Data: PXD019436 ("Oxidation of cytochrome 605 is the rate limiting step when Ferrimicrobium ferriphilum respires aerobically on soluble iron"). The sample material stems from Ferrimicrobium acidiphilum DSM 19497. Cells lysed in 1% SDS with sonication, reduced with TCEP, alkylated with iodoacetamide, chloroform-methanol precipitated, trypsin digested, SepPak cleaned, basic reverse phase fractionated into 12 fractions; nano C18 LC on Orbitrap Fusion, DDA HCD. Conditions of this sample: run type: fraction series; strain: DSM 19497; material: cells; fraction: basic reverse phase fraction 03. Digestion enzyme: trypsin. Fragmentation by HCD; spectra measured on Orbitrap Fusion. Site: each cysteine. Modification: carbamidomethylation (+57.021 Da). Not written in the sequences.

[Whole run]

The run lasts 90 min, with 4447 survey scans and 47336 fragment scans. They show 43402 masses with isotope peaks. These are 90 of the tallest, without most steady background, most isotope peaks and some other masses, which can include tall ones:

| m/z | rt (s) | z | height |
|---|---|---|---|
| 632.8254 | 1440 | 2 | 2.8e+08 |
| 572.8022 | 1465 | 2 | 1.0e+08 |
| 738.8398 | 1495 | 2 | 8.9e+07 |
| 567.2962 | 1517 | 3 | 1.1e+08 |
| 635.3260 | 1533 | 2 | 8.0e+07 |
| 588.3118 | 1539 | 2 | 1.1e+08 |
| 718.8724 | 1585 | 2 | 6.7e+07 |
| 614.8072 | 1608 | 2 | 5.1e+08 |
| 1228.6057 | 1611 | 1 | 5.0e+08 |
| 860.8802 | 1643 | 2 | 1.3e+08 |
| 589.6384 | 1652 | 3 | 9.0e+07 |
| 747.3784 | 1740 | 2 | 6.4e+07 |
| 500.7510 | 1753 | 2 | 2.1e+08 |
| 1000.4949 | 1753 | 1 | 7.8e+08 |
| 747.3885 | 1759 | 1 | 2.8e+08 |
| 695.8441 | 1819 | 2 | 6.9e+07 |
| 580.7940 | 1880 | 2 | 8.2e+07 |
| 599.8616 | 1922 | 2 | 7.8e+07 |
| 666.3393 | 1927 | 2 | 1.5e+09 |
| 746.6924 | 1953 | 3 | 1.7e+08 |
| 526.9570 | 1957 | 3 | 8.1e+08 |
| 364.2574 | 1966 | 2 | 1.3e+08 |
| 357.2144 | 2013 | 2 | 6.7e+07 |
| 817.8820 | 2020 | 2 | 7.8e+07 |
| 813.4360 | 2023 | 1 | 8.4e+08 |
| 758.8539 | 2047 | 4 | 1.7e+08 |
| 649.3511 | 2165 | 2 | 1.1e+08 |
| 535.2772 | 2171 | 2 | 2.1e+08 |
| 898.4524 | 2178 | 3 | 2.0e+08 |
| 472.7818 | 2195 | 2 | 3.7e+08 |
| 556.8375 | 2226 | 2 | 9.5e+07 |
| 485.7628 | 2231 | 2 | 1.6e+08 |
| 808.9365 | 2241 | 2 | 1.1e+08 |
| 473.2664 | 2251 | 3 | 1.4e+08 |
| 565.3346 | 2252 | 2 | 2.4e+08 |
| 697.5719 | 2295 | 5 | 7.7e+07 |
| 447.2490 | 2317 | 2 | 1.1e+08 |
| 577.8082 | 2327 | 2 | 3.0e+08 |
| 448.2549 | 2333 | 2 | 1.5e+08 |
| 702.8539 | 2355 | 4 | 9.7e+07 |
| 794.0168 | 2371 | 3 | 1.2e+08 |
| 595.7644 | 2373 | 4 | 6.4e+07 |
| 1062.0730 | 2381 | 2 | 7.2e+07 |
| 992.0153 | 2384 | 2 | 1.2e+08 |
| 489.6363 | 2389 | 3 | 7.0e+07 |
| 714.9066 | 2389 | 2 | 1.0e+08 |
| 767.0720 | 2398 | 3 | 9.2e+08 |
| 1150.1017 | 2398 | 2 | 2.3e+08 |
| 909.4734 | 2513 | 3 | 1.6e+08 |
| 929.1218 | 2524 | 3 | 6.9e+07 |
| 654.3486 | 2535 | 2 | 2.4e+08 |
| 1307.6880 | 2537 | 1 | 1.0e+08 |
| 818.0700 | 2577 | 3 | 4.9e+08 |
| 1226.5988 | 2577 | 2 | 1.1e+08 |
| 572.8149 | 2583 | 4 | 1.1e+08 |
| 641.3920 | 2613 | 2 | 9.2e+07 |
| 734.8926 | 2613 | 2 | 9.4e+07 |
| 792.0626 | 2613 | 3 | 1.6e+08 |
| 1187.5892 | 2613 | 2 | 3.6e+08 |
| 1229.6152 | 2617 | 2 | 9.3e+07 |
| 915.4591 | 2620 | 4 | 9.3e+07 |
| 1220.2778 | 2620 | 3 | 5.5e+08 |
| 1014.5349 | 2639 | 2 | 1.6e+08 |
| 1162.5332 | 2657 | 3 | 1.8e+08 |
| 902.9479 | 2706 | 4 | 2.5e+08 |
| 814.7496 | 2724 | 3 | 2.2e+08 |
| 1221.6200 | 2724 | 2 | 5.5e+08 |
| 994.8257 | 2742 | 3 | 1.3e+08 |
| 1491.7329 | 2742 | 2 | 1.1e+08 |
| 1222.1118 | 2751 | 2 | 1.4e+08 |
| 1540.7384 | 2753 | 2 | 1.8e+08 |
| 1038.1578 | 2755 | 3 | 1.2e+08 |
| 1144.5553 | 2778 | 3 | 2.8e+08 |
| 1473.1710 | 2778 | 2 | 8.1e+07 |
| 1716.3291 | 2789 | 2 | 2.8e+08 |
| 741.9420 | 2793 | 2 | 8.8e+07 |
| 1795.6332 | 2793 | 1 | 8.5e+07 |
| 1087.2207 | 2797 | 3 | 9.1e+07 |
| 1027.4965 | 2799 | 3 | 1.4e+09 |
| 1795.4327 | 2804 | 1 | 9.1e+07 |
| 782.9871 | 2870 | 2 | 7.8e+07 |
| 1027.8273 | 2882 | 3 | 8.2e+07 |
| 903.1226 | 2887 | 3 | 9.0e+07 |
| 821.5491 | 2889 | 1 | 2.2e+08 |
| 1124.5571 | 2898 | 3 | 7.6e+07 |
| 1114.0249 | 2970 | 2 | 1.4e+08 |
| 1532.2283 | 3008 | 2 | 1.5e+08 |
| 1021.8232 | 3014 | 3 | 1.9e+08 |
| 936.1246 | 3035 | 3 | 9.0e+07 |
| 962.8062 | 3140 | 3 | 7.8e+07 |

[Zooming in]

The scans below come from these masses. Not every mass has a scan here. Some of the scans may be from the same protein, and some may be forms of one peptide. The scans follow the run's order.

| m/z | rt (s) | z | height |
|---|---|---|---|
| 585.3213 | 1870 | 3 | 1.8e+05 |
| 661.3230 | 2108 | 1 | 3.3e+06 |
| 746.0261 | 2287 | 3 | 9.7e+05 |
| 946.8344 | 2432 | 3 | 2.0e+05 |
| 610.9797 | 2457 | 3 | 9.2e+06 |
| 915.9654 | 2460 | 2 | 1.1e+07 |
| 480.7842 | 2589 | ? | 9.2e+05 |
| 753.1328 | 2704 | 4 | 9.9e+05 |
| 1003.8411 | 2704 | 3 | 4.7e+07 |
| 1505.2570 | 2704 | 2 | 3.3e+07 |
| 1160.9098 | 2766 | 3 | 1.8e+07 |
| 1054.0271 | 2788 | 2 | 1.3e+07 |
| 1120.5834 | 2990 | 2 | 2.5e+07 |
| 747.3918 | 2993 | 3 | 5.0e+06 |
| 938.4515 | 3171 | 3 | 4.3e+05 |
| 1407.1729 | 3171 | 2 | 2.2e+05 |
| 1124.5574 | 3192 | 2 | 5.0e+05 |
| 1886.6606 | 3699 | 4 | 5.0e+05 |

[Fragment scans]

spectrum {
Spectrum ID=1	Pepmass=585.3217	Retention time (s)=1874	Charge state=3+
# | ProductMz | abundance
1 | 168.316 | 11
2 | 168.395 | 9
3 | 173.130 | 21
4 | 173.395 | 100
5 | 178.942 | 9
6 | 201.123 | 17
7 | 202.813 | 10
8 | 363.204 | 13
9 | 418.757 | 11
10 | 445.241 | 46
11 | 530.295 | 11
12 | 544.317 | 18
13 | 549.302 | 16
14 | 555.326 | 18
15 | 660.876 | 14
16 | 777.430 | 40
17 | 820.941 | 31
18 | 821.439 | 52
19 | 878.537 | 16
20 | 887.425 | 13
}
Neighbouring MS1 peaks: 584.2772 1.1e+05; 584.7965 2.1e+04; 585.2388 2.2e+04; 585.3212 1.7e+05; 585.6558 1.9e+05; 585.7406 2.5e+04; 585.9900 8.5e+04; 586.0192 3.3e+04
Fragment matches:
a2+: 173.130
b2+: 201.123
y4+: 445.241
y5+: 544.317
y15++: 777.430
y16++: 820.941
y16++ M+1: 821.439
Potential peptides: {"LSSFTTAGKAVFVPNSK": "90%"}
Source protein: Bacterial extracellular solute-binding protein (FEAC_09250, A0A0D8FVB3)

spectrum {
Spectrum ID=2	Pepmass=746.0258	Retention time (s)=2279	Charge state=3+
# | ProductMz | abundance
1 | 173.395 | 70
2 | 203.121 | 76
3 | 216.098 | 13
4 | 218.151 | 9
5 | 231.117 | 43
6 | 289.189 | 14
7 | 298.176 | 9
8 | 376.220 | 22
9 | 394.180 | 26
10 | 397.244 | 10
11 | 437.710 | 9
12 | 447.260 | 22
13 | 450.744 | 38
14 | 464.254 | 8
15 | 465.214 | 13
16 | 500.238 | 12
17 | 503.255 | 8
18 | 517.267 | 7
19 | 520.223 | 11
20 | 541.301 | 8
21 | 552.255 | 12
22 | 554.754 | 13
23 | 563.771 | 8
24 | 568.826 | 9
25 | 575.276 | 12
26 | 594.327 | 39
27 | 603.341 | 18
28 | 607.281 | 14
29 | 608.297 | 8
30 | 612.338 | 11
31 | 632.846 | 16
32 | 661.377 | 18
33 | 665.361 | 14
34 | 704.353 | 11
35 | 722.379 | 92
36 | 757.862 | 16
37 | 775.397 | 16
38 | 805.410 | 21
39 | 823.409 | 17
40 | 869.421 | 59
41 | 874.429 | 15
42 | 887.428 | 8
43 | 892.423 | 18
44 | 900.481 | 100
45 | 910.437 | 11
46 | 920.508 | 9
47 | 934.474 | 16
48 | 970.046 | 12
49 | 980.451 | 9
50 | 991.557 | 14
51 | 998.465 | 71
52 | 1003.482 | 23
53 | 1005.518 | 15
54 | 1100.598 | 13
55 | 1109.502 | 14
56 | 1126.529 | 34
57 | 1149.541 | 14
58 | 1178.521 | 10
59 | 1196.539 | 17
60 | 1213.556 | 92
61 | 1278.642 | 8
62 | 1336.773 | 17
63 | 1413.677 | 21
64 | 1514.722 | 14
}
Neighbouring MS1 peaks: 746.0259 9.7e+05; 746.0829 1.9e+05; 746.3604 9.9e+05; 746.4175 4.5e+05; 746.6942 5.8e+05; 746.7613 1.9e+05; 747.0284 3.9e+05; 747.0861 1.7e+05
Fragment matches:
a2+: 203.121
internal SQ: 216.098
y2+: 218.151
b2+: 231.117
y3+: 289.189
y4+: 376.220
b3+: 394.180
y5+: 447.260
b4+: 465.214
b5+: 552.255
y11-H2O++: 554.754
y11++: 563.771
y6+: 594.327
y12++: 607.281
y7+: 665.361
b7-H2O+: 704.353
y8+: 722.379
y15++: 757.862
y16-H2O++: 805.410
b8+: 823.409
y9+: 869.421
b9-H2O+: 892.423
b9+: 910.437
y10-H2O+: 980.451
y10+: 998.465
y20++: 1003.482
b10-H2O+: 1005.518
y11-NH3+: 1109.502
y11+: 1126.529
y12-NH3+: 1196.539
y12+: 1213.556
y14+: 1413.677
y15+: 1514.722
Potential peptides: {"MVYASGLTSLSQEM(ox)GAFASAAK": "99%"}
Source protein: Bacterial extracellular solute-binding protein (FEAC_09250, A0A0D8FVB3)

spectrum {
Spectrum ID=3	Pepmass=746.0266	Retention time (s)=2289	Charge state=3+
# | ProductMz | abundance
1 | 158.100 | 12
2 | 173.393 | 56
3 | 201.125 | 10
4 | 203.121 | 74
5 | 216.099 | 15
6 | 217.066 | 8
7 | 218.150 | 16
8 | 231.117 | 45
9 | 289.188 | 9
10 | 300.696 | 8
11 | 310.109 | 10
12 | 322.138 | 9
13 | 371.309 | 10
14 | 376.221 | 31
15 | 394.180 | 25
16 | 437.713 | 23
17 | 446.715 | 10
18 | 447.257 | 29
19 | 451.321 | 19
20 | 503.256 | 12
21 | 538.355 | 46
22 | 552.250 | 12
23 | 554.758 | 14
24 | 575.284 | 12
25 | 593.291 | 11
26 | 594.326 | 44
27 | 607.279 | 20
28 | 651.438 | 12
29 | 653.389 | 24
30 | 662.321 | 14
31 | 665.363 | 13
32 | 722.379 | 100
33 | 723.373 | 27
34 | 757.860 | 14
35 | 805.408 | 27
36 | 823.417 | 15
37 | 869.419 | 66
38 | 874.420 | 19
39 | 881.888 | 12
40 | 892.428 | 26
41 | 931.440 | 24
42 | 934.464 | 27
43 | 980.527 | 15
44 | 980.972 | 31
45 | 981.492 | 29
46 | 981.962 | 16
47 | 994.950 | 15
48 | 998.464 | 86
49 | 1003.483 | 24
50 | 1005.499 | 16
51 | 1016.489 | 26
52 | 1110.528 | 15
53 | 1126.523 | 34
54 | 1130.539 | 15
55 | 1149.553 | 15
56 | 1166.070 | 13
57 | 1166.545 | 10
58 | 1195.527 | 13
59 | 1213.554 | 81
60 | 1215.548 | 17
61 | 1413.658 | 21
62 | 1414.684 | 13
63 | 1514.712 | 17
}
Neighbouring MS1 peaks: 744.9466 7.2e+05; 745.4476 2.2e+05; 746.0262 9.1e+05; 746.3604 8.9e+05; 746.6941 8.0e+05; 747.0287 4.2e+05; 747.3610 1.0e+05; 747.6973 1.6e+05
The same precursor as scan 2 and at about the same time. Recurring here: scan 2's y8+, y9+, y10+, y11+, y12+, y12++, y15++ and y20++.
Fragment matches:
y2-NH3+: 201.125
a2+: 203.121
internal SQ: 216.099
y2+: 218.150
b2+: 231.117
y3+: 289.188
internal YAS: 322.138
y4+: 376.221
b3+: 394.180
y5+: 447.257
b5+: 552.250
y11-H2O++: 554.758
y12-CH4SO++: 575.284
y6+: 594.326
y12++: 607.279
y7+: 665.363
y8+: 722.379
y15++: 757.860
y9+: 869.419
b9-H2O+: 892.428
y10-CH4SO+: 934.464
y10+: 998.464
y20++: 1003.483
y11+: 1126.523
y12-CH4SO+: 1149.553
y12+: 1213.554
Potential peptides: {"MVYASGLTSLSQEM(ox)GAFASAAK": "99%"}
Source protein: Bacterial extracellular solute-binding protein (FEAC_09250, A0A0D8FVB3)

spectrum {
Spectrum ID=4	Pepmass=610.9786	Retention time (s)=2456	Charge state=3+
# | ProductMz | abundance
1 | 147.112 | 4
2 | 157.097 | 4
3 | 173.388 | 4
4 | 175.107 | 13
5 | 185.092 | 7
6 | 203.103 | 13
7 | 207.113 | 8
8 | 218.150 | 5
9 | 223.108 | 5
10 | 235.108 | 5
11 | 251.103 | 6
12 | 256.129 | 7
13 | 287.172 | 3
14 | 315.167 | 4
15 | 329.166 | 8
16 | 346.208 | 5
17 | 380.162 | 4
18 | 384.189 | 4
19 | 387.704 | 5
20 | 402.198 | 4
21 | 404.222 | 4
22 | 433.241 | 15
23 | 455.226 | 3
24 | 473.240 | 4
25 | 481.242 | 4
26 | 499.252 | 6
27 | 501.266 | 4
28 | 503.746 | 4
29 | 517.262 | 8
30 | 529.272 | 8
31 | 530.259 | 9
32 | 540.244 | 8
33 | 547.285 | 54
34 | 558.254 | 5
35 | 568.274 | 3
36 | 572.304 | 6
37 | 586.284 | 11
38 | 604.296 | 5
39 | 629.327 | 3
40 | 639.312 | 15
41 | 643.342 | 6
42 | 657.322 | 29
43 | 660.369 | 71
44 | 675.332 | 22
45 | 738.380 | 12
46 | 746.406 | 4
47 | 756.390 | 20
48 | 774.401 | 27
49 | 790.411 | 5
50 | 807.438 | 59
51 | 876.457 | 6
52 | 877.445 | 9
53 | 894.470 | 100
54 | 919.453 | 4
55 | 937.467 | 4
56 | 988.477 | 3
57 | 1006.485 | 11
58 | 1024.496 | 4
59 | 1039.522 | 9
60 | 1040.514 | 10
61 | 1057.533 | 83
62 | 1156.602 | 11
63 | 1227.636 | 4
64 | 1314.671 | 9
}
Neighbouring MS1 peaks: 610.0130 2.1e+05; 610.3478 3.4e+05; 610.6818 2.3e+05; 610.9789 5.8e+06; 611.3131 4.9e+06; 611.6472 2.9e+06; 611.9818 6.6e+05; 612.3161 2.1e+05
Fragment matches:
y1+: 147.112
internal GV: 157.097
a2+: 175.107
b2-H2O+: 185.092
b2+: 203.103
internal SF-CO: 207.113
y2+: 218.150
internal YS-CO: 223.108
internal SF: 235.108
internal YS: 251.103
b3-H2O+: 256.129
internal LNS: 315.167
y3+: 346.208
y7++: 404.222
y4+: 433.241
b6-H2O+: 499.252
b6+: 517.262
y9++: 529.272
y5-NH3+: 530.259
y5+: 547.285
b7-H2O+: 586.284
b7+: 604.296
y6-NH3+: 643.342
b8-H2O+: 657.322
y6+: 660.369
b8+: 675.332
a9+: 746.406
b9-H2O+: 756.390
b9+: 774.401
y7-NH3+: 790.411
y7+: 807.438
y8-H2O+: 876.457
y8-NH3+: 877.445
y8+: 894.470
b10-H2O+: 919.453
b10+: 937.467
b11-H2O+: 1006.485
b11+: 1024.496
y9-H2O+: 1039.522
y9-NH3+: 1040.514
y9+: 1057.533
y10+: 1156.602
y11+: 1227.636
y12+: 1314.671
Potential peptides: {"TTASGVSAVYSFLNSQAK": "99%"}
Source protein: Bacterial extracellular solute-binding protein (FEAC_09250, A0A0D8FVB3)

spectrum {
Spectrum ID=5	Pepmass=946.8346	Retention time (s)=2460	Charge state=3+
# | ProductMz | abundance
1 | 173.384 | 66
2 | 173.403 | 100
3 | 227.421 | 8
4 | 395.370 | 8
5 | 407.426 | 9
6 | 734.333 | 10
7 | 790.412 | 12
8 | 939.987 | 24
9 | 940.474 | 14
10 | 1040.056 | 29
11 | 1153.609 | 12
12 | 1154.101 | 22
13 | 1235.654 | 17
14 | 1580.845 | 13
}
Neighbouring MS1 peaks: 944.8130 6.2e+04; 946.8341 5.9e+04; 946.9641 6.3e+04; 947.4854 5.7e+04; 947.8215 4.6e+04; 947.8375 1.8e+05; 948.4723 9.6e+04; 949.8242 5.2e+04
Fragment matches:
y18++: 939.987
y20++: 1040.056
y22++: 1153.609
y22++ M+1: 1154.101
y12+: 1235.654
Potential peptides: {"AAINYNLSIGN(deam)KPVFSNGDTTVTVTLK": "30%", "AAINYNLSIGNKPVFSN(deam)GDTTVTVTLK": "20%"}
The peaks do not settle the modification site.
Source protein: Bacterial extracellular solute-binding protein (FEAC_09250, A0A0D8FVB3), if the peptide is right

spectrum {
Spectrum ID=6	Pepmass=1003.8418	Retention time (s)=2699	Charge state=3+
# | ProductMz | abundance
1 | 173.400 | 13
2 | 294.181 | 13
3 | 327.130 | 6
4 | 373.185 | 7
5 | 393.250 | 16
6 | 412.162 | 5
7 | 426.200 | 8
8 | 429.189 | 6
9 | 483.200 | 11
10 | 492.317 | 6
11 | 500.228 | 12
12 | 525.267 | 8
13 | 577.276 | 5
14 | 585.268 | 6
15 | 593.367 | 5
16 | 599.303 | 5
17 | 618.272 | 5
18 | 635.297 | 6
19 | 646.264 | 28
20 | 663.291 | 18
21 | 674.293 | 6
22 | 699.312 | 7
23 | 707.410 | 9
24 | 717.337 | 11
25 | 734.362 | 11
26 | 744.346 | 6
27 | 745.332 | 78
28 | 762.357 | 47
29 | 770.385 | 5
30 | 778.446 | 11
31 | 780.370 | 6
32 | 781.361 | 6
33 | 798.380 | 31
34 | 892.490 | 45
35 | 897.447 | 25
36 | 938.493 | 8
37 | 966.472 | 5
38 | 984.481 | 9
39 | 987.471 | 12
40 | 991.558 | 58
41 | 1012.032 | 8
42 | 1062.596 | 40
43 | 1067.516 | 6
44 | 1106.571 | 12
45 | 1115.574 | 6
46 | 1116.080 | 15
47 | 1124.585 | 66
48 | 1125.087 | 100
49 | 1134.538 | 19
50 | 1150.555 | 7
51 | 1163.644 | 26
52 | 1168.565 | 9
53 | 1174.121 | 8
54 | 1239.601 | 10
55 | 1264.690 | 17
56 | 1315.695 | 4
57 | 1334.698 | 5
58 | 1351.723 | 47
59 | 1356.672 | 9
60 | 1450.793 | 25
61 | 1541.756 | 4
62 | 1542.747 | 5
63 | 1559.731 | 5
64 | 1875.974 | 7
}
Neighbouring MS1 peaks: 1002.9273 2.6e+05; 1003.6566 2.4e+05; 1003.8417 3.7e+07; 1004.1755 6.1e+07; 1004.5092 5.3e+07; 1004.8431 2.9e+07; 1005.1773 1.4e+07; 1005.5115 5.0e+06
Fragment matches:
y2+: 294.181
internal PDN: 327.130
internal PGAF: 373.185
y3+: 393.250
b4-NH3+: 412.162
internal PDNV: 426.200
b4+: 429.189
b5-NH3+: 483.200
y4+: 492.317
b5+: 500.228
internal PDNVV: 525.267
internal PGAFPD: 585.268
y5+: 593.367
a6+: 635.297
b6-NH3+: 646.264
b6+: 663.291
y6+: 707.410
a7+: 734.362
b7-H2O+: 744.346
b7-NH3+: 745.332
b7+: 762.357
y7+: 778.446
y8+: 892.490
y18++: 938.493
b10+: 987.471
y9+: 991.558
y19++: 1012.032
y10+: 1062.596
y22-H2O++: 1115.574
y22-NH3++: 1116.080
y22++: 1124.585
y22++ M+1: 1125.087
b11+: 1134.538
y11+: 1163.644
y23++: 1174.121
y12+: 1264.690
y13-NH3+: 1334.698
y13+: 1351.723
y14+: 1450.793
b15+: 1559.731
y18+: 1875.974
Potential peptides: {"ANWGAYVPGAFPDNVVSTTAVNANTVVFK": "99%"}
Source protein: Bacterial extracellular solute-binding protein (FEAC_09250, A0A0D8FVB3)

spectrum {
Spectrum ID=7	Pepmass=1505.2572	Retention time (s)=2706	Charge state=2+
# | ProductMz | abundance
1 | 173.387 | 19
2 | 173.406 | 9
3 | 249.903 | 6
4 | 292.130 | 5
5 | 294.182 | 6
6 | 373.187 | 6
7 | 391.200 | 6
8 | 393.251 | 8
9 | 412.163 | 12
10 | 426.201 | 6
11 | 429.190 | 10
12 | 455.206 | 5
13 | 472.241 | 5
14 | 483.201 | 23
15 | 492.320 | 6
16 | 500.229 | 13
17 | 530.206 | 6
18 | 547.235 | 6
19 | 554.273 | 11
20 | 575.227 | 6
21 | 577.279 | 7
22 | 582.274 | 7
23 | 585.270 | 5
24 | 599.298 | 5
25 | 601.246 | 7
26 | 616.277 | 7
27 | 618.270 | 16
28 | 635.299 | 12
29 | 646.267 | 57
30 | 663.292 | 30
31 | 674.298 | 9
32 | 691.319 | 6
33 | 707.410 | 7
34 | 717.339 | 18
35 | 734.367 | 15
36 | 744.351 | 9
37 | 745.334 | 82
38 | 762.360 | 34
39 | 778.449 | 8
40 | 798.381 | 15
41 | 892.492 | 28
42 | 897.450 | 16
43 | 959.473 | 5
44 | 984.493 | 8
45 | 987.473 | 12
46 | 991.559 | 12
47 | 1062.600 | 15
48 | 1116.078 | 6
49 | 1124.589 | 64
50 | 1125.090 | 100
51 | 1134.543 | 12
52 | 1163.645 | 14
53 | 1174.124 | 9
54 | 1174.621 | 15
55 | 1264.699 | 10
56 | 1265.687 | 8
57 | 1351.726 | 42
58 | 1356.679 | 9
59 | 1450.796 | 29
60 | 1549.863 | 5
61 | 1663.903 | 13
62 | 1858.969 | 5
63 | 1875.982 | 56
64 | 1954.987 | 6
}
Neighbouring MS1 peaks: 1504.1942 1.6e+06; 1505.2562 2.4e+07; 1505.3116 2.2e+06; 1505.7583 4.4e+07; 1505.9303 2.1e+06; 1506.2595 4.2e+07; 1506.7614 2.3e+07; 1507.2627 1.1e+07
The same neutral mass as scan 6, at another charge and at about the same time. Shared peaks include scan 6's y10+, y11+, y12+, y13+, y14+, y18+, y22++ and y23++.
Fragment matches:
internal GAY: 292.130
y2+: 294.182
internal PGAF: 373.187
internal GAYV: 391.200
y3+: 393.251
b4-NH3+: 412.163
internal PDNV: 426.201
b4+: 429.190
b5-NH3+: 483.201
y4+: 492.320
b5+: 500.229
internal PGAFPD: 585.270
a6+: 635.299
b6-NH3+: 646.267
b6+: 663.292
y6+: 707.410
a7+: 734.367
b7-H2O+: 744.351
b7-NH3+: 745.334
b7+: 762.360
y7+: 778.449
y8+: 892.492
a10+: 959.473
b10+: 987.473
y9+: 991.559
y10+: 1062.600
y22-NH3++: 1116.078
y22++: 1124.589
y22++ M+1: 1125.090
b11+: 1134.543
y11+: 1163.645
y23++: 1174.124
y23++ M+1: 1174.621
y12+: 1264.699
y13+: 1351.726
y14+: 1450.796
y15+: 1549.863
y16+: 1663.903
y18-NH3+: 1858.969
y18+: 1875.982
Potential peptides: {"ANWGAYVPGAFPDNVVSTTAVNANTVVFK": "99%"}
Source protein: Bacterial extracellular solute-binding protein (FEAC_09250, A0A0D8FVB3)

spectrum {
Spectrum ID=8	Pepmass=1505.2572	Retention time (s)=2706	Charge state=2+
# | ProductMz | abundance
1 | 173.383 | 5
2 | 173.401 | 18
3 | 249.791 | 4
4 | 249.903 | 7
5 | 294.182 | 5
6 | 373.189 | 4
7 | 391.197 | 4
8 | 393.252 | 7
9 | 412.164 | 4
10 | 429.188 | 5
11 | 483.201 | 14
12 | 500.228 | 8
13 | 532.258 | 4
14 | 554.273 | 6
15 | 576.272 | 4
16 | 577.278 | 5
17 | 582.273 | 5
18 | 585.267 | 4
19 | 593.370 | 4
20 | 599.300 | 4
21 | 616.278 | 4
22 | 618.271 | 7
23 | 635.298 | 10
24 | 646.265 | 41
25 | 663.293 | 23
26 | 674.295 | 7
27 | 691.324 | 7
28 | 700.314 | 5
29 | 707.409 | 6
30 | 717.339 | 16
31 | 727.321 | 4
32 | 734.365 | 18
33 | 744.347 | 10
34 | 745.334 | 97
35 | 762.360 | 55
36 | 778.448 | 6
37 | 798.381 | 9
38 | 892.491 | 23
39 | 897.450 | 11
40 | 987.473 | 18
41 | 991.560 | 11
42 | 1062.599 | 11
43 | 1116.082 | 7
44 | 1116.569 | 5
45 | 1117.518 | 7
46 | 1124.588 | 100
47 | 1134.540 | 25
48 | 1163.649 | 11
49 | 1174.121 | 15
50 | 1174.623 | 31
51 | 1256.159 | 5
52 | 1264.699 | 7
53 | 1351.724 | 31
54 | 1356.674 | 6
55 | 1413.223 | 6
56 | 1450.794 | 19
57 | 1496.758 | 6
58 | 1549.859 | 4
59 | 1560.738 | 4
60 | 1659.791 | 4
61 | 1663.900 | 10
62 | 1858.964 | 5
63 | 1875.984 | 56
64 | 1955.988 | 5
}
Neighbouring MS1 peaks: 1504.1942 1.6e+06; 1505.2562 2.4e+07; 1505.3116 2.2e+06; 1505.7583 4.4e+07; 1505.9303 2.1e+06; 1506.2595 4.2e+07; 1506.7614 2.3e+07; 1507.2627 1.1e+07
The same precursor as scan 7 and at about the same time. Recurring here: that scan's y12+, y13+, y14+, y15+, y16+, y18+, y22++ and y23++.
Fragment matches:
y2+: 294.182
internal PGAF: 373.189
internal GAYV: 391.197
y3+: 393.252
b4-NH3+: 412.164
b4+: 429.188
b5-NH3+: 483.201
b5+: 500.228
internal PGAFPD: 585.267
y5+: 593.370
a6+: 635.298
b6-NH3+: 646.265
b6+: 663.293
y6+: 707.409
a7+: 734.365
b7-H2O+: 744.347
b7-NH3+: 745.334
b7+: 762.360
y7+: 778.448
y8+: 892.491
b10+: 987.473
y9+: 991.560
y10+: 1062.599
y22-NH3++: 1116.082
b11-NH3+: 1117.518
y22++: 1124.588
b11+: 1134.540
y11+: 1163.649
y23++: 1174.121
y23++ M+1: 1174.623
y12+: 1264.699
y13+: 1351.724
y14+: 1450.794
precursor-NH3++: 1496.758
y15+: 1549.859
y16+: 1663.900
y18-NH3+: 1858.964
y18+: 1875.984
Potential peptides: {"ANWGAYVPGAFPDNVVSTTAVNANTVVFK": "98%"}
Source protein: Bacterial extracellular solute-binding protein (FEAC_09250, A0A0D8FVB3)

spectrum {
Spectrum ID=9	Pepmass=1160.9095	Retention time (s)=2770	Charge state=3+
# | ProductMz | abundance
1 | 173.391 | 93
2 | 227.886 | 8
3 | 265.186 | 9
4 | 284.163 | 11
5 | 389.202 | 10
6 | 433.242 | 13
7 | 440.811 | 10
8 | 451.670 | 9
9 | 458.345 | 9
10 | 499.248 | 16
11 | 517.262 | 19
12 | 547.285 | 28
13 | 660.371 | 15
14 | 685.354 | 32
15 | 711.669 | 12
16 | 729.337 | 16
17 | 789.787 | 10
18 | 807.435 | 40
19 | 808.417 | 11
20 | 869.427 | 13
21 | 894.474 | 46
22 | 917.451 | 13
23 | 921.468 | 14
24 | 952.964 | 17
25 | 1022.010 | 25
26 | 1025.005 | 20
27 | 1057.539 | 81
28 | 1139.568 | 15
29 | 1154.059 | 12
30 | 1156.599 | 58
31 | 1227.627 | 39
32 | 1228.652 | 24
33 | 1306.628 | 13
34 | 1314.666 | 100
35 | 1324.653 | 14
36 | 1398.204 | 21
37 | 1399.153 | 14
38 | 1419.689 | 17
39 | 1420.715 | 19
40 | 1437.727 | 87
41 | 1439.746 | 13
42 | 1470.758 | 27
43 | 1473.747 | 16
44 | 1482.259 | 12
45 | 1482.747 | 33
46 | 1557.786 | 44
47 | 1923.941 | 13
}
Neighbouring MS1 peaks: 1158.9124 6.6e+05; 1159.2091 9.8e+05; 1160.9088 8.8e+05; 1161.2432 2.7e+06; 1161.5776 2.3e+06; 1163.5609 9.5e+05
Fragment matches:
b3-H2O+: 284.163
b4+: 389.202
y4+: 433.242
b5-H2O+: 499.248
b5+: 517.262
y5+: 547.285
y6+: 660.371
b7+: 685.354
y7+: 807.435
b9+: 869.427
y8+: 894.474
y20++: 1022.010
y9+: 1057.539
y10-NH3+: 1139.568
y10+: 1156.599
y11+: 1227.627
b14-H2O+: 1306.628
y12+: 1314.666
b14+: 1324.653
y28++: 1398.204
b15-H2O+: 1419.689
b15-NH3+: 1420.715
b15+: 1437.727
y14+: 1470.758
y30-NH3++: 1473.747
y30++: 1482.259
y15+: 1557.786
Potential peptides: {"TSLSQPAPSPTAAN(deam)LPDTTASGVSAVYSFLNSQAK picked at isotope +1": "90%"}
Source protein: Bacterial extracellular solute-binding protein (FEAC_09250, A0A0D8FVB3)

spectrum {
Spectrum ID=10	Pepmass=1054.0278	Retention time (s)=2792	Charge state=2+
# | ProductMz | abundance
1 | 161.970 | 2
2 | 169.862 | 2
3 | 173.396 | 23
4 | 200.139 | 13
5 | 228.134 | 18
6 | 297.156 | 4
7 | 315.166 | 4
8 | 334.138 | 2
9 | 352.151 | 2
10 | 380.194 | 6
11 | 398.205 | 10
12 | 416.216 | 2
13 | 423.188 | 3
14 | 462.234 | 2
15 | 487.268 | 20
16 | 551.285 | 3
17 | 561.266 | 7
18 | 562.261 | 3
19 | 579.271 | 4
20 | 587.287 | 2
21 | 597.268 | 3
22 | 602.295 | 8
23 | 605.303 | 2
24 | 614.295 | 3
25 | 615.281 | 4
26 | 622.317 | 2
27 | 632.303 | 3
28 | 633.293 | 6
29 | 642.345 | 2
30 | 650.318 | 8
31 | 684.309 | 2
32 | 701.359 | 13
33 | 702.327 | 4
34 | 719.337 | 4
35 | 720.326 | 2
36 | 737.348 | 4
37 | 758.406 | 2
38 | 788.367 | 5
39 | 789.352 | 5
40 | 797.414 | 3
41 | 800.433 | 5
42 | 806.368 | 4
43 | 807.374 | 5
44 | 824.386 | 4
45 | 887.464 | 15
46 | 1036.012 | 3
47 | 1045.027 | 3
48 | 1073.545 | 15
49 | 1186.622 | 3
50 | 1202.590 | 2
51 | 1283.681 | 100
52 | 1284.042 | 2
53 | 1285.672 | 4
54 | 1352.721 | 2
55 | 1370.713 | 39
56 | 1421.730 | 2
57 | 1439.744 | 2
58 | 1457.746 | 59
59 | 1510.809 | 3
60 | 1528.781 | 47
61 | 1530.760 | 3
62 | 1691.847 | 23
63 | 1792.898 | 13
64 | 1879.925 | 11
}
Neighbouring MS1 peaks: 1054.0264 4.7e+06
Fragment matches:
a2+: 200.139
b2+: 228.134
b3-H2O+: 297.156
b3+: 315.166
internal STY-H2O: 334.138
internal STY: 352.151
b4-H2O+: 398.205
b4+: 416.216
internal STYA: 423.188
y4+: 487.268
b5-H2O+: 561.266
y5+: 602.295
a6+: 622.317
b6-H2O+: 632.303
b6-NH3+: 633.293
y11++: 642.345
b6+: 650.318
y6+: 701.359
b7-H2O+: 719.337
b7-NH3+: 720.326
b7+: 737.348
y7+: 800.433
b8-H2O+: 806.368
b8+: 824.386
y8+: 887.464
precursor-H2O++: 1045.027
y9+: 1073.545
y10+: 1186.622
b11-H2O+: 1202.590
y11+: 1283.681
y12+: 1370.713
y13-H2O+: 1439.744
y13+: 1457.746
y14+: 1528.781
y15+: 1691.847
y16+: 1792.898
y17+: 1879.925
Potential peptides: {"NLSTYASSPIWSVVDGPWK": "99%"}
Source protein: Bacterial extracellular solute-binding protein (FEAC_09250, A0A0D8FVB3)

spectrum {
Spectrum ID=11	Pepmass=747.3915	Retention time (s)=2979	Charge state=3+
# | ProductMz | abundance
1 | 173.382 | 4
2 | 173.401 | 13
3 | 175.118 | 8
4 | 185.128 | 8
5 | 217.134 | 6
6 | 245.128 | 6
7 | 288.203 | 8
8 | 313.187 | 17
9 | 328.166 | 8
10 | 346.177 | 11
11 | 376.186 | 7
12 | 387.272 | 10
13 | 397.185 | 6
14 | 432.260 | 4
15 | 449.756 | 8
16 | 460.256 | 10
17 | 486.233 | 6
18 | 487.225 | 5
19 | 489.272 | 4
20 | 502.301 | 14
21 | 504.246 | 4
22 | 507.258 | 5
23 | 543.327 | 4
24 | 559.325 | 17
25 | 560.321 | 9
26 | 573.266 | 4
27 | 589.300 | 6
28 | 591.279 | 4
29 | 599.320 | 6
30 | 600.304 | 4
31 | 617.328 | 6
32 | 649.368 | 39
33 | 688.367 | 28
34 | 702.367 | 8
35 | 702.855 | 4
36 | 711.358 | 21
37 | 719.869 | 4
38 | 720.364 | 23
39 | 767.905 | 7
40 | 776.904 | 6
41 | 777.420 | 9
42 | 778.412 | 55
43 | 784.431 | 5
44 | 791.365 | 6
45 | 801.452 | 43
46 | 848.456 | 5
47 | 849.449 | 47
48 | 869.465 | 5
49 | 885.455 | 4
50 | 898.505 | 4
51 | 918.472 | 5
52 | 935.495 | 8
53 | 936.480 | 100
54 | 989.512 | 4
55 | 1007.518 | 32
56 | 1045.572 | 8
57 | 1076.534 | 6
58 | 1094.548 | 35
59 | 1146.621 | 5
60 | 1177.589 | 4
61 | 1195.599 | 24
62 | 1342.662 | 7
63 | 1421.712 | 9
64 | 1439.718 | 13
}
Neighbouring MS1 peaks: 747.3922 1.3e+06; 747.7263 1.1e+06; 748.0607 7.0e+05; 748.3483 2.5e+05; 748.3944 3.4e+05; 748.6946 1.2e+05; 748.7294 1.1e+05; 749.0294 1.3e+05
Fragment matches:
y1+: 175.118
b2+: 185.128
internal PF-CO: 217.134
internal PF: 245.128
y2+: 288.203
b3+: 313.187
internal PFT-H2O: 328.166
internal PFT: 346.177
internal FVE: 376.186
y3+: 387.272
a4+: 432.260
b4+: 460.256
internal FVEL: 489.272
y4+: 502.301
internal QFVE: 504.246
b5+: 559.325
y11-H2O++: 589.300
internal PFTSAS: 591.279
y5+: 649.368
b6+: 688.367
y13-H2O++: 711.358
y13++: 720.364
y14-H2O++: 767.905
y14++: 776.904
y6+: 778.412
b7-NH3+: 784.431
b7+: 801.452
y7+: 849.449
b8+: 898.505
y8-H2O+: 918.472
y8+: 936.480
y9-H2O+: 989.512
y9+: 1007.518
b9+: 1045.572
y10-H2O+: 1076.534
y10+: 1094.548
b10+: 1146.621
y11-H2O+: 1177.589
y11+: 1195.599
y12+: 1342.662
y13-H2O+: 1421.712
y13+: 1439.718
Potential peptides: {"LAQFVELPFTSASAEFN(deam)VLR": "99%"}
Source protein: Bacterial extracellular solute-binding protein (FEAC_09250, A0A0D8FVB3)

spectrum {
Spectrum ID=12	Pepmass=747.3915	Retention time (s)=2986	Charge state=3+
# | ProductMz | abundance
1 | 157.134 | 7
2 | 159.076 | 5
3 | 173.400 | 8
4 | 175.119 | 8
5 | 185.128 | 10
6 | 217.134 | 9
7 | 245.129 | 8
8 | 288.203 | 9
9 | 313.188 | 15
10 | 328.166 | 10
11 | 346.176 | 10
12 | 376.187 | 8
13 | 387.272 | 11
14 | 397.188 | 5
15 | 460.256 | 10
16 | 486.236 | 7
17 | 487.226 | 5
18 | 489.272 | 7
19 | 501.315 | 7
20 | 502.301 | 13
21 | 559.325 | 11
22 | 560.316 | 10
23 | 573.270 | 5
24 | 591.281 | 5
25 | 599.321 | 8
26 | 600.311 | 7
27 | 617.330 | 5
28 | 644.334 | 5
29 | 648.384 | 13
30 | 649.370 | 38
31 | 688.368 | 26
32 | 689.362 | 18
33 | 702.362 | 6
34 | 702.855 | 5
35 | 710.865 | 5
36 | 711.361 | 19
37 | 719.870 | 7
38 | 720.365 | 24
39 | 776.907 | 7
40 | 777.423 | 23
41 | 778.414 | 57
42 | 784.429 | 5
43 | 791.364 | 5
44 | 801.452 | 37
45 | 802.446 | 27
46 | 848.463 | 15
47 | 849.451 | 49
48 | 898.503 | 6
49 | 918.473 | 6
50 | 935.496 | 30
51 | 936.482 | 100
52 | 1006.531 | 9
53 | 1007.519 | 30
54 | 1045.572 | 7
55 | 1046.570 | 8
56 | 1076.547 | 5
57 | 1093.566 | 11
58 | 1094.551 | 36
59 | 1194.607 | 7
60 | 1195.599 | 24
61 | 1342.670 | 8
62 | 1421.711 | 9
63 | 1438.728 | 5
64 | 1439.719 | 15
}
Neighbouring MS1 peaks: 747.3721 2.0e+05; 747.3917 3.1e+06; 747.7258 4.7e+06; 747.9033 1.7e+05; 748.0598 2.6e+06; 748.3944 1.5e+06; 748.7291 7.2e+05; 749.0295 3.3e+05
The same precursor as scan 11 and at about the same time. Shared peaks include scan 11's y8+, y9+, y10+, y11+, y12+, y13+, y13++ and y14++.
Fragment matches:
a2+: 157.134
internal SA: 159.076
y1+: 175.119
b2+: 185.128
internal PF-CO: 217.134
internal PF: 245.129
y2+: 288.203
b3+: 313.188
internal PFT-H2O: 328.166
internal PFT: 346.176
internal FVE: 376.187
y3+: 387.272
b4+: 460.256
internal FVEL: 489.272
y4+: 502.301
b5+: 559.325
internal PFTSAS: 591.281
y5+: 649.370
b6+: 688.368
y13-H2O++: 711.361
y13++: 720.365
y14++: 776.907
y6+: 778.414
b7-NH3+: 784.429
b7+: 801.452
y7+: 849.451
b8+: 898.503
y8-H2O+: 918.473
y8+: 936.482
y9+: 1007.519
b9+: 1045.572
b9+ M+1: 1046.570
y10-H2O+: 1076.547
y10+: 1094.551
y11+: 1195.599
y12+: 1342.670
y13-H2O+: 1421.711
y13+: 1439.719
Potential peptides: {"LAQFVELPFTSASAEFN(deam)VLR": "95%"}
Source protein: Bacterial extracellular solute-binding protein (FEAC_09250, A0A0D8FVB3)

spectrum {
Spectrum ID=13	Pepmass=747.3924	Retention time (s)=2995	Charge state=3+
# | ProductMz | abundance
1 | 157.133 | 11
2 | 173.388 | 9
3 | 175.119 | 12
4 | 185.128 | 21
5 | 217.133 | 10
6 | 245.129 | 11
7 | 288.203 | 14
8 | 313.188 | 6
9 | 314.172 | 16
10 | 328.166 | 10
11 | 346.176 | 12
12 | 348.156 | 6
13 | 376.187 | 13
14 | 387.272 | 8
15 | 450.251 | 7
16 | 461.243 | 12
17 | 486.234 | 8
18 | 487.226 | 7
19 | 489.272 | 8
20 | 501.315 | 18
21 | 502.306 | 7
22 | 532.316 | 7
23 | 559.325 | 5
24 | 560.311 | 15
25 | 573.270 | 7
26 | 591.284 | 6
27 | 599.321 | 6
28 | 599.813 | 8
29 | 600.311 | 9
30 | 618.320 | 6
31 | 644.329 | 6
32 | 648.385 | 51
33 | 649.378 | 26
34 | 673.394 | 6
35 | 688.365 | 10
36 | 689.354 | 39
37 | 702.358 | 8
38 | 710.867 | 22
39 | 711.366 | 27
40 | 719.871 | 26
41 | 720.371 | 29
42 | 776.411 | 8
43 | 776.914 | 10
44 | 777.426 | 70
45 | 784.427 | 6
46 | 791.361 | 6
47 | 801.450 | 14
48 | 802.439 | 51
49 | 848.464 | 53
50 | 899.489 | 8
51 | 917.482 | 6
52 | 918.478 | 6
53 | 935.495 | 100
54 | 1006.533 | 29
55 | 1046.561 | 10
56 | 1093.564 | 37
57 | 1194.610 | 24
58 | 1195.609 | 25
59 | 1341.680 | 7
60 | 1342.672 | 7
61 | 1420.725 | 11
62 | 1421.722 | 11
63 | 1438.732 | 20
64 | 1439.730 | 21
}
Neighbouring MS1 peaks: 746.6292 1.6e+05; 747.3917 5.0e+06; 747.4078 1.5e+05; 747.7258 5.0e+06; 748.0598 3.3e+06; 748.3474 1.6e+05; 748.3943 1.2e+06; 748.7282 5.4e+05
The same precursor as scan 11 and at about the same time. A modification may sit on another residue here, which would move the fragments between the two sites. The peaks in common include that scan's b2+, y1+, y2+ and y3+.
Fragment matches:
a2+: 157.133
y1+: 175.119
b2+: 185.128
internal PF-CO: 217.133
internal PF: 245.129
y2+: 288.203
b3+: 314.172
internal PFT-H2O: 328.166
internal PFT: 346.176
internal AQ(deam)F: 348.156
internal Q(deam)FV: 376.187
y3+: 387.272
b4+: 461.243
internal FVEL: 489.272
y4+: 501.315
a5+: 532.316
b5+: 560.311
y5+: 648.385
b6+: 689.354
y13-H2O++: 710.867
y13-H2O++ M+1: 711.366
y13++: 719.871
y13++ M+1: 720.371
y14++: 776.411
y14++ M+1: 776.914
y6+: 777.426
b7-H2O+: 784.427
b7+: 802.439
y7+: 848.464
b8+: 899.489
y8-H2O+: 917.482
y8-NH3+: 918.478
y8+: 935.495
y9+: 1006.533
b9+: 1046.561
y10+: 1093.564
y11+: 1194.610
y11+ M+1: 1195.609
y12+: 1341.680
y12+ M+1: 1342.672
y13-H2O+: 1420.725
y13-NH3+: 1421.722
y13+: 1438.732
y13+ M+1: 1439.730
Potential peptides: {"LAQ(deam)FVELPFTSASAEFNVLR": "98%"}
Source protein: Bacterial extracellular solute-binding protein (FEAC_09250, A0A0D8FVB3)

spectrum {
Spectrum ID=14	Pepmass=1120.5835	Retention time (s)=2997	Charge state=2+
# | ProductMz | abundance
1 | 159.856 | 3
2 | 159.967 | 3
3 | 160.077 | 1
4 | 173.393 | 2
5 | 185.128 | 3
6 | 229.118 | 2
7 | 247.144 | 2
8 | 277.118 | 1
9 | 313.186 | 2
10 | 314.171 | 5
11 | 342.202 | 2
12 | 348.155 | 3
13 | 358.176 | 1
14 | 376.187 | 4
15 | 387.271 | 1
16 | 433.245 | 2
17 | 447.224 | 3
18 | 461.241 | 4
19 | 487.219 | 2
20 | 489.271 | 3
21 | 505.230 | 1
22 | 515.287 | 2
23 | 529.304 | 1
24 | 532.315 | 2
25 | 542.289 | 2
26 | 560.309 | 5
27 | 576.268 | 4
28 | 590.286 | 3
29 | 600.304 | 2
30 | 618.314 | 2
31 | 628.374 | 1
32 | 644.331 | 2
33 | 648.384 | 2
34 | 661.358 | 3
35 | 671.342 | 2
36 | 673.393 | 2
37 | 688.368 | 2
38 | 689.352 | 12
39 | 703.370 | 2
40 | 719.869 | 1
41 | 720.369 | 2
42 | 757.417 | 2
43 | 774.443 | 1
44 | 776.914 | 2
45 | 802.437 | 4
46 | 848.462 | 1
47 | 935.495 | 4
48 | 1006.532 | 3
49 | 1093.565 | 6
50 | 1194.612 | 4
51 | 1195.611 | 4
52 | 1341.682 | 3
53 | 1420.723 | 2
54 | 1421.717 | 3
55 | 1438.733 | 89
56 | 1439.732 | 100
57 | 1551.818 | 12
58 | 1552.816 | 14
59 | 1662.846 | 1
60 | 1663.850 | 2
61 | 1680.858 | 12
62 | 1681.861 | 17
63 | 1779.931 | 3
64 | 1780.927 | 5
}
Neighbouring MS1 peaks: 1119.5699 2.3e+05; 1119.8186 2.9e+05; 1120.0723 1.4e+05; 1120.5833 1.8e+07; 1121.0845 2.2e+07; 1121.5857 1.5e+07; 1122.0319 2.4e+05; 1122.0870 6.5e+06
The same neutral mass as scan 13, at another charge and at about the same time. The peaks in common include scan 13's y7+, y8+, y9+, y10+, y11+, y12+, y13+ and y13++.
Fragment matches:
b2+: 185.128
internal VE: 229.118
internal FV: 247.144
internal Q(deam)F: 277.118
b3+: 314.171
internal VEL: 342.202
internal AQ(deam)F: 348.155
internal Q(deam)FV: 376.187
y3+: 387.271
a4+: 433.245
internal AQ(deam)FV: 447.224
b4+: 461.241
internal FVEL: 489.271
internal Q(deam)FVE: 505.230
a5+: 532.315
b5+: 560.309
y5+: 648.384
a6+: 661.358
y12++: 671.342
b6+: 689.352
y13++: 719.869
y13++ M+1: 720.369
a7+: 774.443
b7+: 802.437
y7+: 848.462
y8+: 935.495
y9+: 1006.532
y10+: 1093.565
y11+: 1194.612
y11+ M+1: 1195.611
y12+: 1341.682
y13-H2O+: 1420.723
y13-NH3+: 1421.717
y13+: 1438.733
y13+ M+1: 1439.732
y14+: 1551.818
y14+ M+1: 1552.816
y15-H2O+: 1662.846
y15-H2O+ M+1: 1663.850
y15+: 1680.858
y15+ M+1: 1681.861
y16+: 1779.931
y16+ M+1: 1780.927
Potential peptides: {"LAQ(deam)FVELPFTSASAEFNVLR": "98%"}
Source protein: Bacterial extracellular solute-binding protein (FEAC_09250, A0A0D8FVB3)

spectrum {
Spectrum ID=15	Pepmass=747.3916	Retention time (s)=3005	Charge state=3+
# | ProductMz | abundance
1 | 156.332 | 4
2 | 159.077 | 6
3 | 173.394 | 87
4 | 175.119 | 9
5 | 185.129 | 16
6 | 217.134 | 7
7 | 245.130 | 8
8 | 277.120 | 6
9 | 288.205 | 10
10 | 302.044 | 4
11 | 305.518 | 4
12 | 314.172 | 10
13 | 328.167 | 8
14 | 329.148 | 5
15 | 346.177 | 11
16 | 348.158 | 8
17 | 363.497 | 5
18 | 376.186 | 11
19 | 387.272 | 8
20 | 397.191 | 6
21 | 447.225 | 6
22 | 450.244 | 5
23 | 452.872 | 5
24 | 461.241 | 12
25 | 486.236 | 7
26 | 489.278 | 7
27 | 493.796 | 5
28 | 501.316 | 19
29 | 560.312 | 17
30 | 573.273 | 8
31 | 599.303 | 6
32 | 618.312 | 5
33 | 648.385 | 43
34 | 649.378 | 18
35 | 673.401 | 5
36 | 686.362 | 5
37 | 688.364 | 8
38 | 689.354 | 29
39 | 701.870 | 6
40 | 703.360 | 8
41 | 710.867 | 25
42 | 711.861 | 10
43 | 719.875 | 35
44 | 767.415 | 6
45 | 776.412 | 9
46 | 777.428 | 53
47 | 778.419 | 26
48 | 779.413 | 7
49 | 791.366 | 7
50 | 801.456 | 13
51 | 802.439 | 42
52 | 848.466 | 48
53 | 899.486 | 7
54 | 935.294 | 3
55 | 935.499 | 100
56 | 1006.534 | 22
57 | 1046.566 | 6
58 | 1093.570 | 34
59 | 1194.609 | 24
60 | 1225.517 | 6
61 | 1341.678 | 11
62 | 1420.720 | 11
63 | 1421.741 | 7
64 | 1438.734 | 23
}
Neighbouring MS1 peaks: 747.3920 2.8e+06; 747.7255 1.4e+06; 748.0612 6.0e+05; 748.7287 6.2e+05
The same precursor as scan 11 and at about the same time. A modification may sit on another residue here, which would move the fragments between the two sites. Shared peaks include scan 11's b2+, y1+, y2+ and y3+.
Fragment matches:
internal SA: 159.077
y1+: 175.119
b2+: 185.129
internal PF-CO: 217.134
internal PF: 245.130
internal Q(deam)F: 277.120
y2+: 288.205
b3+: 314.172
internal PFT-H2O: 328.167
internal PFT: 346.177
internal AQ(deam)F: 348.158
internal Q(deam)FV: 376.186
y3+: 387.272
internal AQ(deam)FV: 447.225
b4+: 461.241
y4+: 501.316
b5+: 560.312
y5+: 648.385
b6+: 689.354
y13-H2O++: 710.867
y13++: 719.875
y14-H2O++: 767.415
y14++: 776.412
y6+: 777.428
b7+: 802.439
y7+: 848.466
b8+: 899.486
y8+: 935.499
y9+: 1006.534
b9+: 1046.566
y10+: 1093.570
y11+: 1194.609
y12+: 1341.678
y13-H2O+: 1420.720
y13+: 1438.734
Potential peptides: {"LAQ(deam)FVELPFTSASAEFNVLR": "99%"}
Source protein: Bacterial extracellular solute-binding protein (FEAC_09250, A0A0D8FVB3)

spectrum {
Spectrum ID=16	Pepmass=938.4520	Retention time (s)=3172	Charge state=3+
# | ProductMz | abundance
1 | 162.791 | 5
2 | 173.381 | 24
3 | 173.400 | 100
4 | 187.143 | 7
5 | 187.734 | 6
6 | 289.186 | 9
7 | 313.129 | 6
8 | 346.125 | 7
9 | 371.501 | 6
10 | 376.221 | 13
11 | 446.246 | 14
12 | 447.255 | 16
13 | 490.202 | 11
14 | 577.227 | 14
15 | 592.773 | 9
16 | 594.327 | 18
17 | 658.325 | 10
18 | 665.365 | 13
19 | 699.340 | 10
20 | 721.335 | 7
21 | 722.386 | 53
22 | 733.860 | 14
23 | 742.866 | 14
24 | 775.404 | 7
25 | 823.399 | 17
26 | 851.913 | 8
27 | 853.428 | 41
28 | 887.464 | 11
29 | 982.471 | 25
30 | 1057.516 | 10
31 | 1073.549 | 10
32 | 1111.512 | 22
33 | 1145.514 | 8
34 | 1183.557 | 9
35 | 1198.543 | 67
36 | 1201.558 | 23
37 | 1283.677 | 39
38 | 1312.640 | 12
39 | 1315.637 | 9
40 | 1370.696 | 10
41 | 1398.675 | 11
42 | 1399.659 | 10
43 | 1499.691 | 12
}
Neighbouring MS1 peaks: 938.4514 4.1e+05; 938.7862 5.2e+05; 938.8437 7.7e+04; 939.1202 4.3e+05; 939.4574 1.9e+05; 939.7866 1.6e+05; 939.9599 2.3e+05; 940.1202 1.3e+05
Compared with scan 3, this peptide measures about 577.28 Da heavier. The peaks in common include scan 3's y3+, y4+, y5+, y6+, y7+ and y8+.
Fragment matches:
a2+: 187.143
y3+: 289.186
internal SQ(deam)E: 346.125
y4+: 376.221
y5+: 447.255
y6+: 594.327
y7+: 665.365
y8+: 722.386
b7+: 823.399
y9+: 853.428
y10+: 982.471
b9+: 1057.516
y11+: 1111.512
b11-H2O+: 1183.557
y12+: 1198.543
b11+: 1201.558
y14+: 1398.675
Potential peptides: {"TLTFNM(ox)VYASGLTSLSQ(deam)EMGAFASAAK": "99%"}
Source protein: Bacterial extracellular solute-binding protein (FEAC_09250, A0A0D8FVB3)

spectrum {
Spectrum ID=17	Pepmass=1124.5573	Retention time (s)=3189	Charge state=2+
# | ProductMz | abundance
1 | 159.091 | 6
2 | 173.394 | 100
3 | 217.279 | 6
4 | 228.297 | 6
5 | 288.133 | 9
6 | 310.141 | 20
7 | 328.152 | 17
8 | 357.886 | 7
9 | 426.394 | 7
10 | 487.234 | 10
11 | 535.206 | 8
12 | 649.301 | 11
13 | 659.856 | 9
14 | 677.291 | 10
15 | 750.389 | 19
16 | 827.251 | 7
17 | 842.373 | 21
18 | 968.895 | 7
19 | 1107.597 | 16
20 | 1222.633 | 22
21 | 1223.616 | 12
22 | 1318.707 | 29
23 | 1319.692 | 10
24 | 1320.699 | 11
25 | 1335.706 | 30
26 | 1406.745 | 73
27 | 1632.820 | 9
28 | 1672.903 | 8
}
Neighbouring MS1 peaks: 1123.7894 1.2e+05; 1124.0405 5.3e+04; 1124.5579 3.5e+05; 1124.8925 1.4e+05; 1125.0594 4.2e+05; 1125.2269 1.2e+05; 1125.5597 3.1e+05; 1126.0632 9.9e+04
Fragment matches:
immonium W: 159.091
internal TW: 288.133
internal PET-H2O: 310.141
internal PET: 328.152
internal QNPF: 487.234
internal PETWY: 677.291
b7+: 750.389
y6+: 842.373
b10+: 1107.597
b11+: 1222.633
b12+: 1335.706
b13+: 1406.745
Potential peptides: {"LHGVTQNPFLDLAPETWYF": "90%"}
Source protein: Bacterial extracellular solute-binding protein (FEAC_09250, A0A0D8FVB3)

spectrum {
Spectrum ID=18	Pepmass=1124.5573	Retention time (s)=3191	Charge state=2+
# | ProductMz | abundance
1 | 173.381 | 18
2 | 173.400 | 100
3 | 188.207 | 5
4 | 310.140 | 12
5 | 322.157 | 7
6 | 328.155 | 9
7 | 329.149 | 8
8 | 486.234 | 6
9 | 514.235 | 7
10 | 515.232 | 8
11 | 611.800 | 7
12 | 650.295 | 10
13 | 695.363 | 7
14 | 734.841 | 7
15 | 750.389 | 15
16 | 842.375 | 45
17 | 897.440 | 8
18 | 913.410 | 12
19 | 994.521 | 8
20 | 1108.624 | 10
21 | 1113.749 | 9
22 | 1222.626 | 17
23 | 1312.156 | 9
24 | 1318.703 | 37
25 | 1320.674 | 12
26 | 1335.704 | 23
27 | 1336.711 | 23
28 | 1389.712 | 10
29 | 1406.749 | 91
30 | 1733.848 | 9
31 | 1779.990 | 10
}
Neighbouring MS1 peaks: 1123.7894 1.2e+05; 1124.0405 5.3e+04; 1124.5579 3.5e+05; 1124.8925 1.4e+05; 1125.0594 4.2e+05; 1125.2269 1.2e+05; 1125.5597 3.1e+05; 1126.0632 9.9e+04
The same precursor as scan 17 and at about the same time. Shared peaks include that scan's b7+, b11+, b12+, b13+ and y6+.
Fragment matches:
y2+: 329.149
internal PETW: 514.235
y3+: 515.232
b13-NH3++: 695.363
b7+: 750.389
y6+: 842.375
y7+: 913.410
b9+: 994.521
b11+: 1222.626
b12-NH3+: 1318.703
b12+: 1335.704
b12+ M+1: 1336.711
b13-NH3+: 1389.712
b13+: 1406.749
Potential peptides: {"LHGVTQNPFLDLAPETWYF": "90%"}
Source protein: Bacterial extracellular solute-binding protein (FEAC_09250, A0A0D8FVB3)

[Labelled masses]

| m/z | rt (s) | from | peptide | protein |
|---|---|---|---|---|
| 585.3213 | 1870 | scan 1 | LSSFTTAGKAVFVPNSK | Bacterial extracellular solute-binding protein (A0A0D8FVB3) |
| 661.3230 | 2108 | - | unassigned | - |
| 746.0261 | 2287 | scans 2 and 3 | MVYASGLTSLSQEM(ox)GAFASAAK | Bacterial extracellular solute-binding protein (A0A0D8FVB3) |
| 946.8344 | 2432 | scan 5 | AAINYNLSIGN(deam)KPVFSNGDTTVTVTLK (only a guess) | Bacterial extracellular solute-binding protein (A0A0D8FVB3), if the peptide is right |
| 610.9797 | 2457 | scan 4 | TTASGVSAVYSFLNSQAK | Bacterial extracellular solute-binding protein (A0A0D8FVB3) |
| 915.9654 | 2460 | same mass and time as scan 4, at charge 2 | TTASGVSAVYSFLNSQAK | Bacterial extracellular solute-binding protein (A0A0D8FVB3) |
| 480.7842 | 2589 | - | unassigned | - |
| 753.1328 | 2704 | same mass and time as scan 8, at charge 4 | ANWGAYVPGAFPDNVVSTTAVNANTVVFK | Bacterial extracellular solute-binding protein (A0A0D8FVB3) |
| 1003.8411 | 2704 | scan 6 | ANWGAYVPGAFPDNVVSTTAVNANTVVFK | Bacterial extracellular solute-binding protein (A0A0D8FVB3) |
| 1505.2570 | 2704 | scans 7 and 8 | ANWGAYVPGAFPDNVVSTTAVNANTVVFK | Bacterial extracellular solute-binding protein (A0A0D8FVB3) |
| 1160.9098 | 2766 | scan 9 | TSLSQPAPSPTAAN(deam)LPDTTASGVSAVYSFLNSQAK picked at isotope +1 | Bacterial extracellular solute-binding protein (A0A0D8FVB3) |
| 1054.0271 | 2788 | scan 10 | NLSTYASSPIWSVVDGPWK | Bacterial extracellular solute-binding protein (A0A0D8FVB3) |
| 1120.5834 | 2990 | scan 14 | LAQ(deam)FVELPFTSASAEFNVLR | Bacterial extracellular solute-binding protein (A0A0D8FVB3) |
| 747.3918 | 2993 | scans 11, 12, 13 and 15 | LAQFVELPFTSASAEFN(deam)VLR | Bacterial extracellular solute-binding protein (A0A0D8FVB3) |
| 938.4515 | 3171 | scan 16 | TLTFNM(ox)VYASGLTSLSQ(deam)EMGAFASAAK | Bacterial extracellular solute-binding protein (A0A0D8FVB3) |
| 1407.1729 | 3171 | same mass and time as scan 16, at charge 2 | TLTFNM(ox)VYASGLTSLSQ(deam)EMGAFASAAK | Bacterial extracellular solute-binding protein (A0A0D8FVB3) |
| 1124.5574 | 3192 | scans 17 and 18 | LHGVTQNPFLDLAPETWYF | Bacterial extracellular solute-binding protein (A0A0D8FVB3) |
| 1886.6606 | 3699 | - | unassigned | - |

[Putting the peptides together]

- Scans 1, 2, 3, 4, 6, 7, 8, 9, 10, 11, 12, 13, 14, 15, 16, 17 and 18: 9 peptides of Bacterial extracellular solute-binding protein (FEAC_09250, A0A0D8FVB3). These scans cover residues 144-172, 200-270, 279-298, 447-473 and 592-610 of its 612 residues. Scan 5 may belong here too.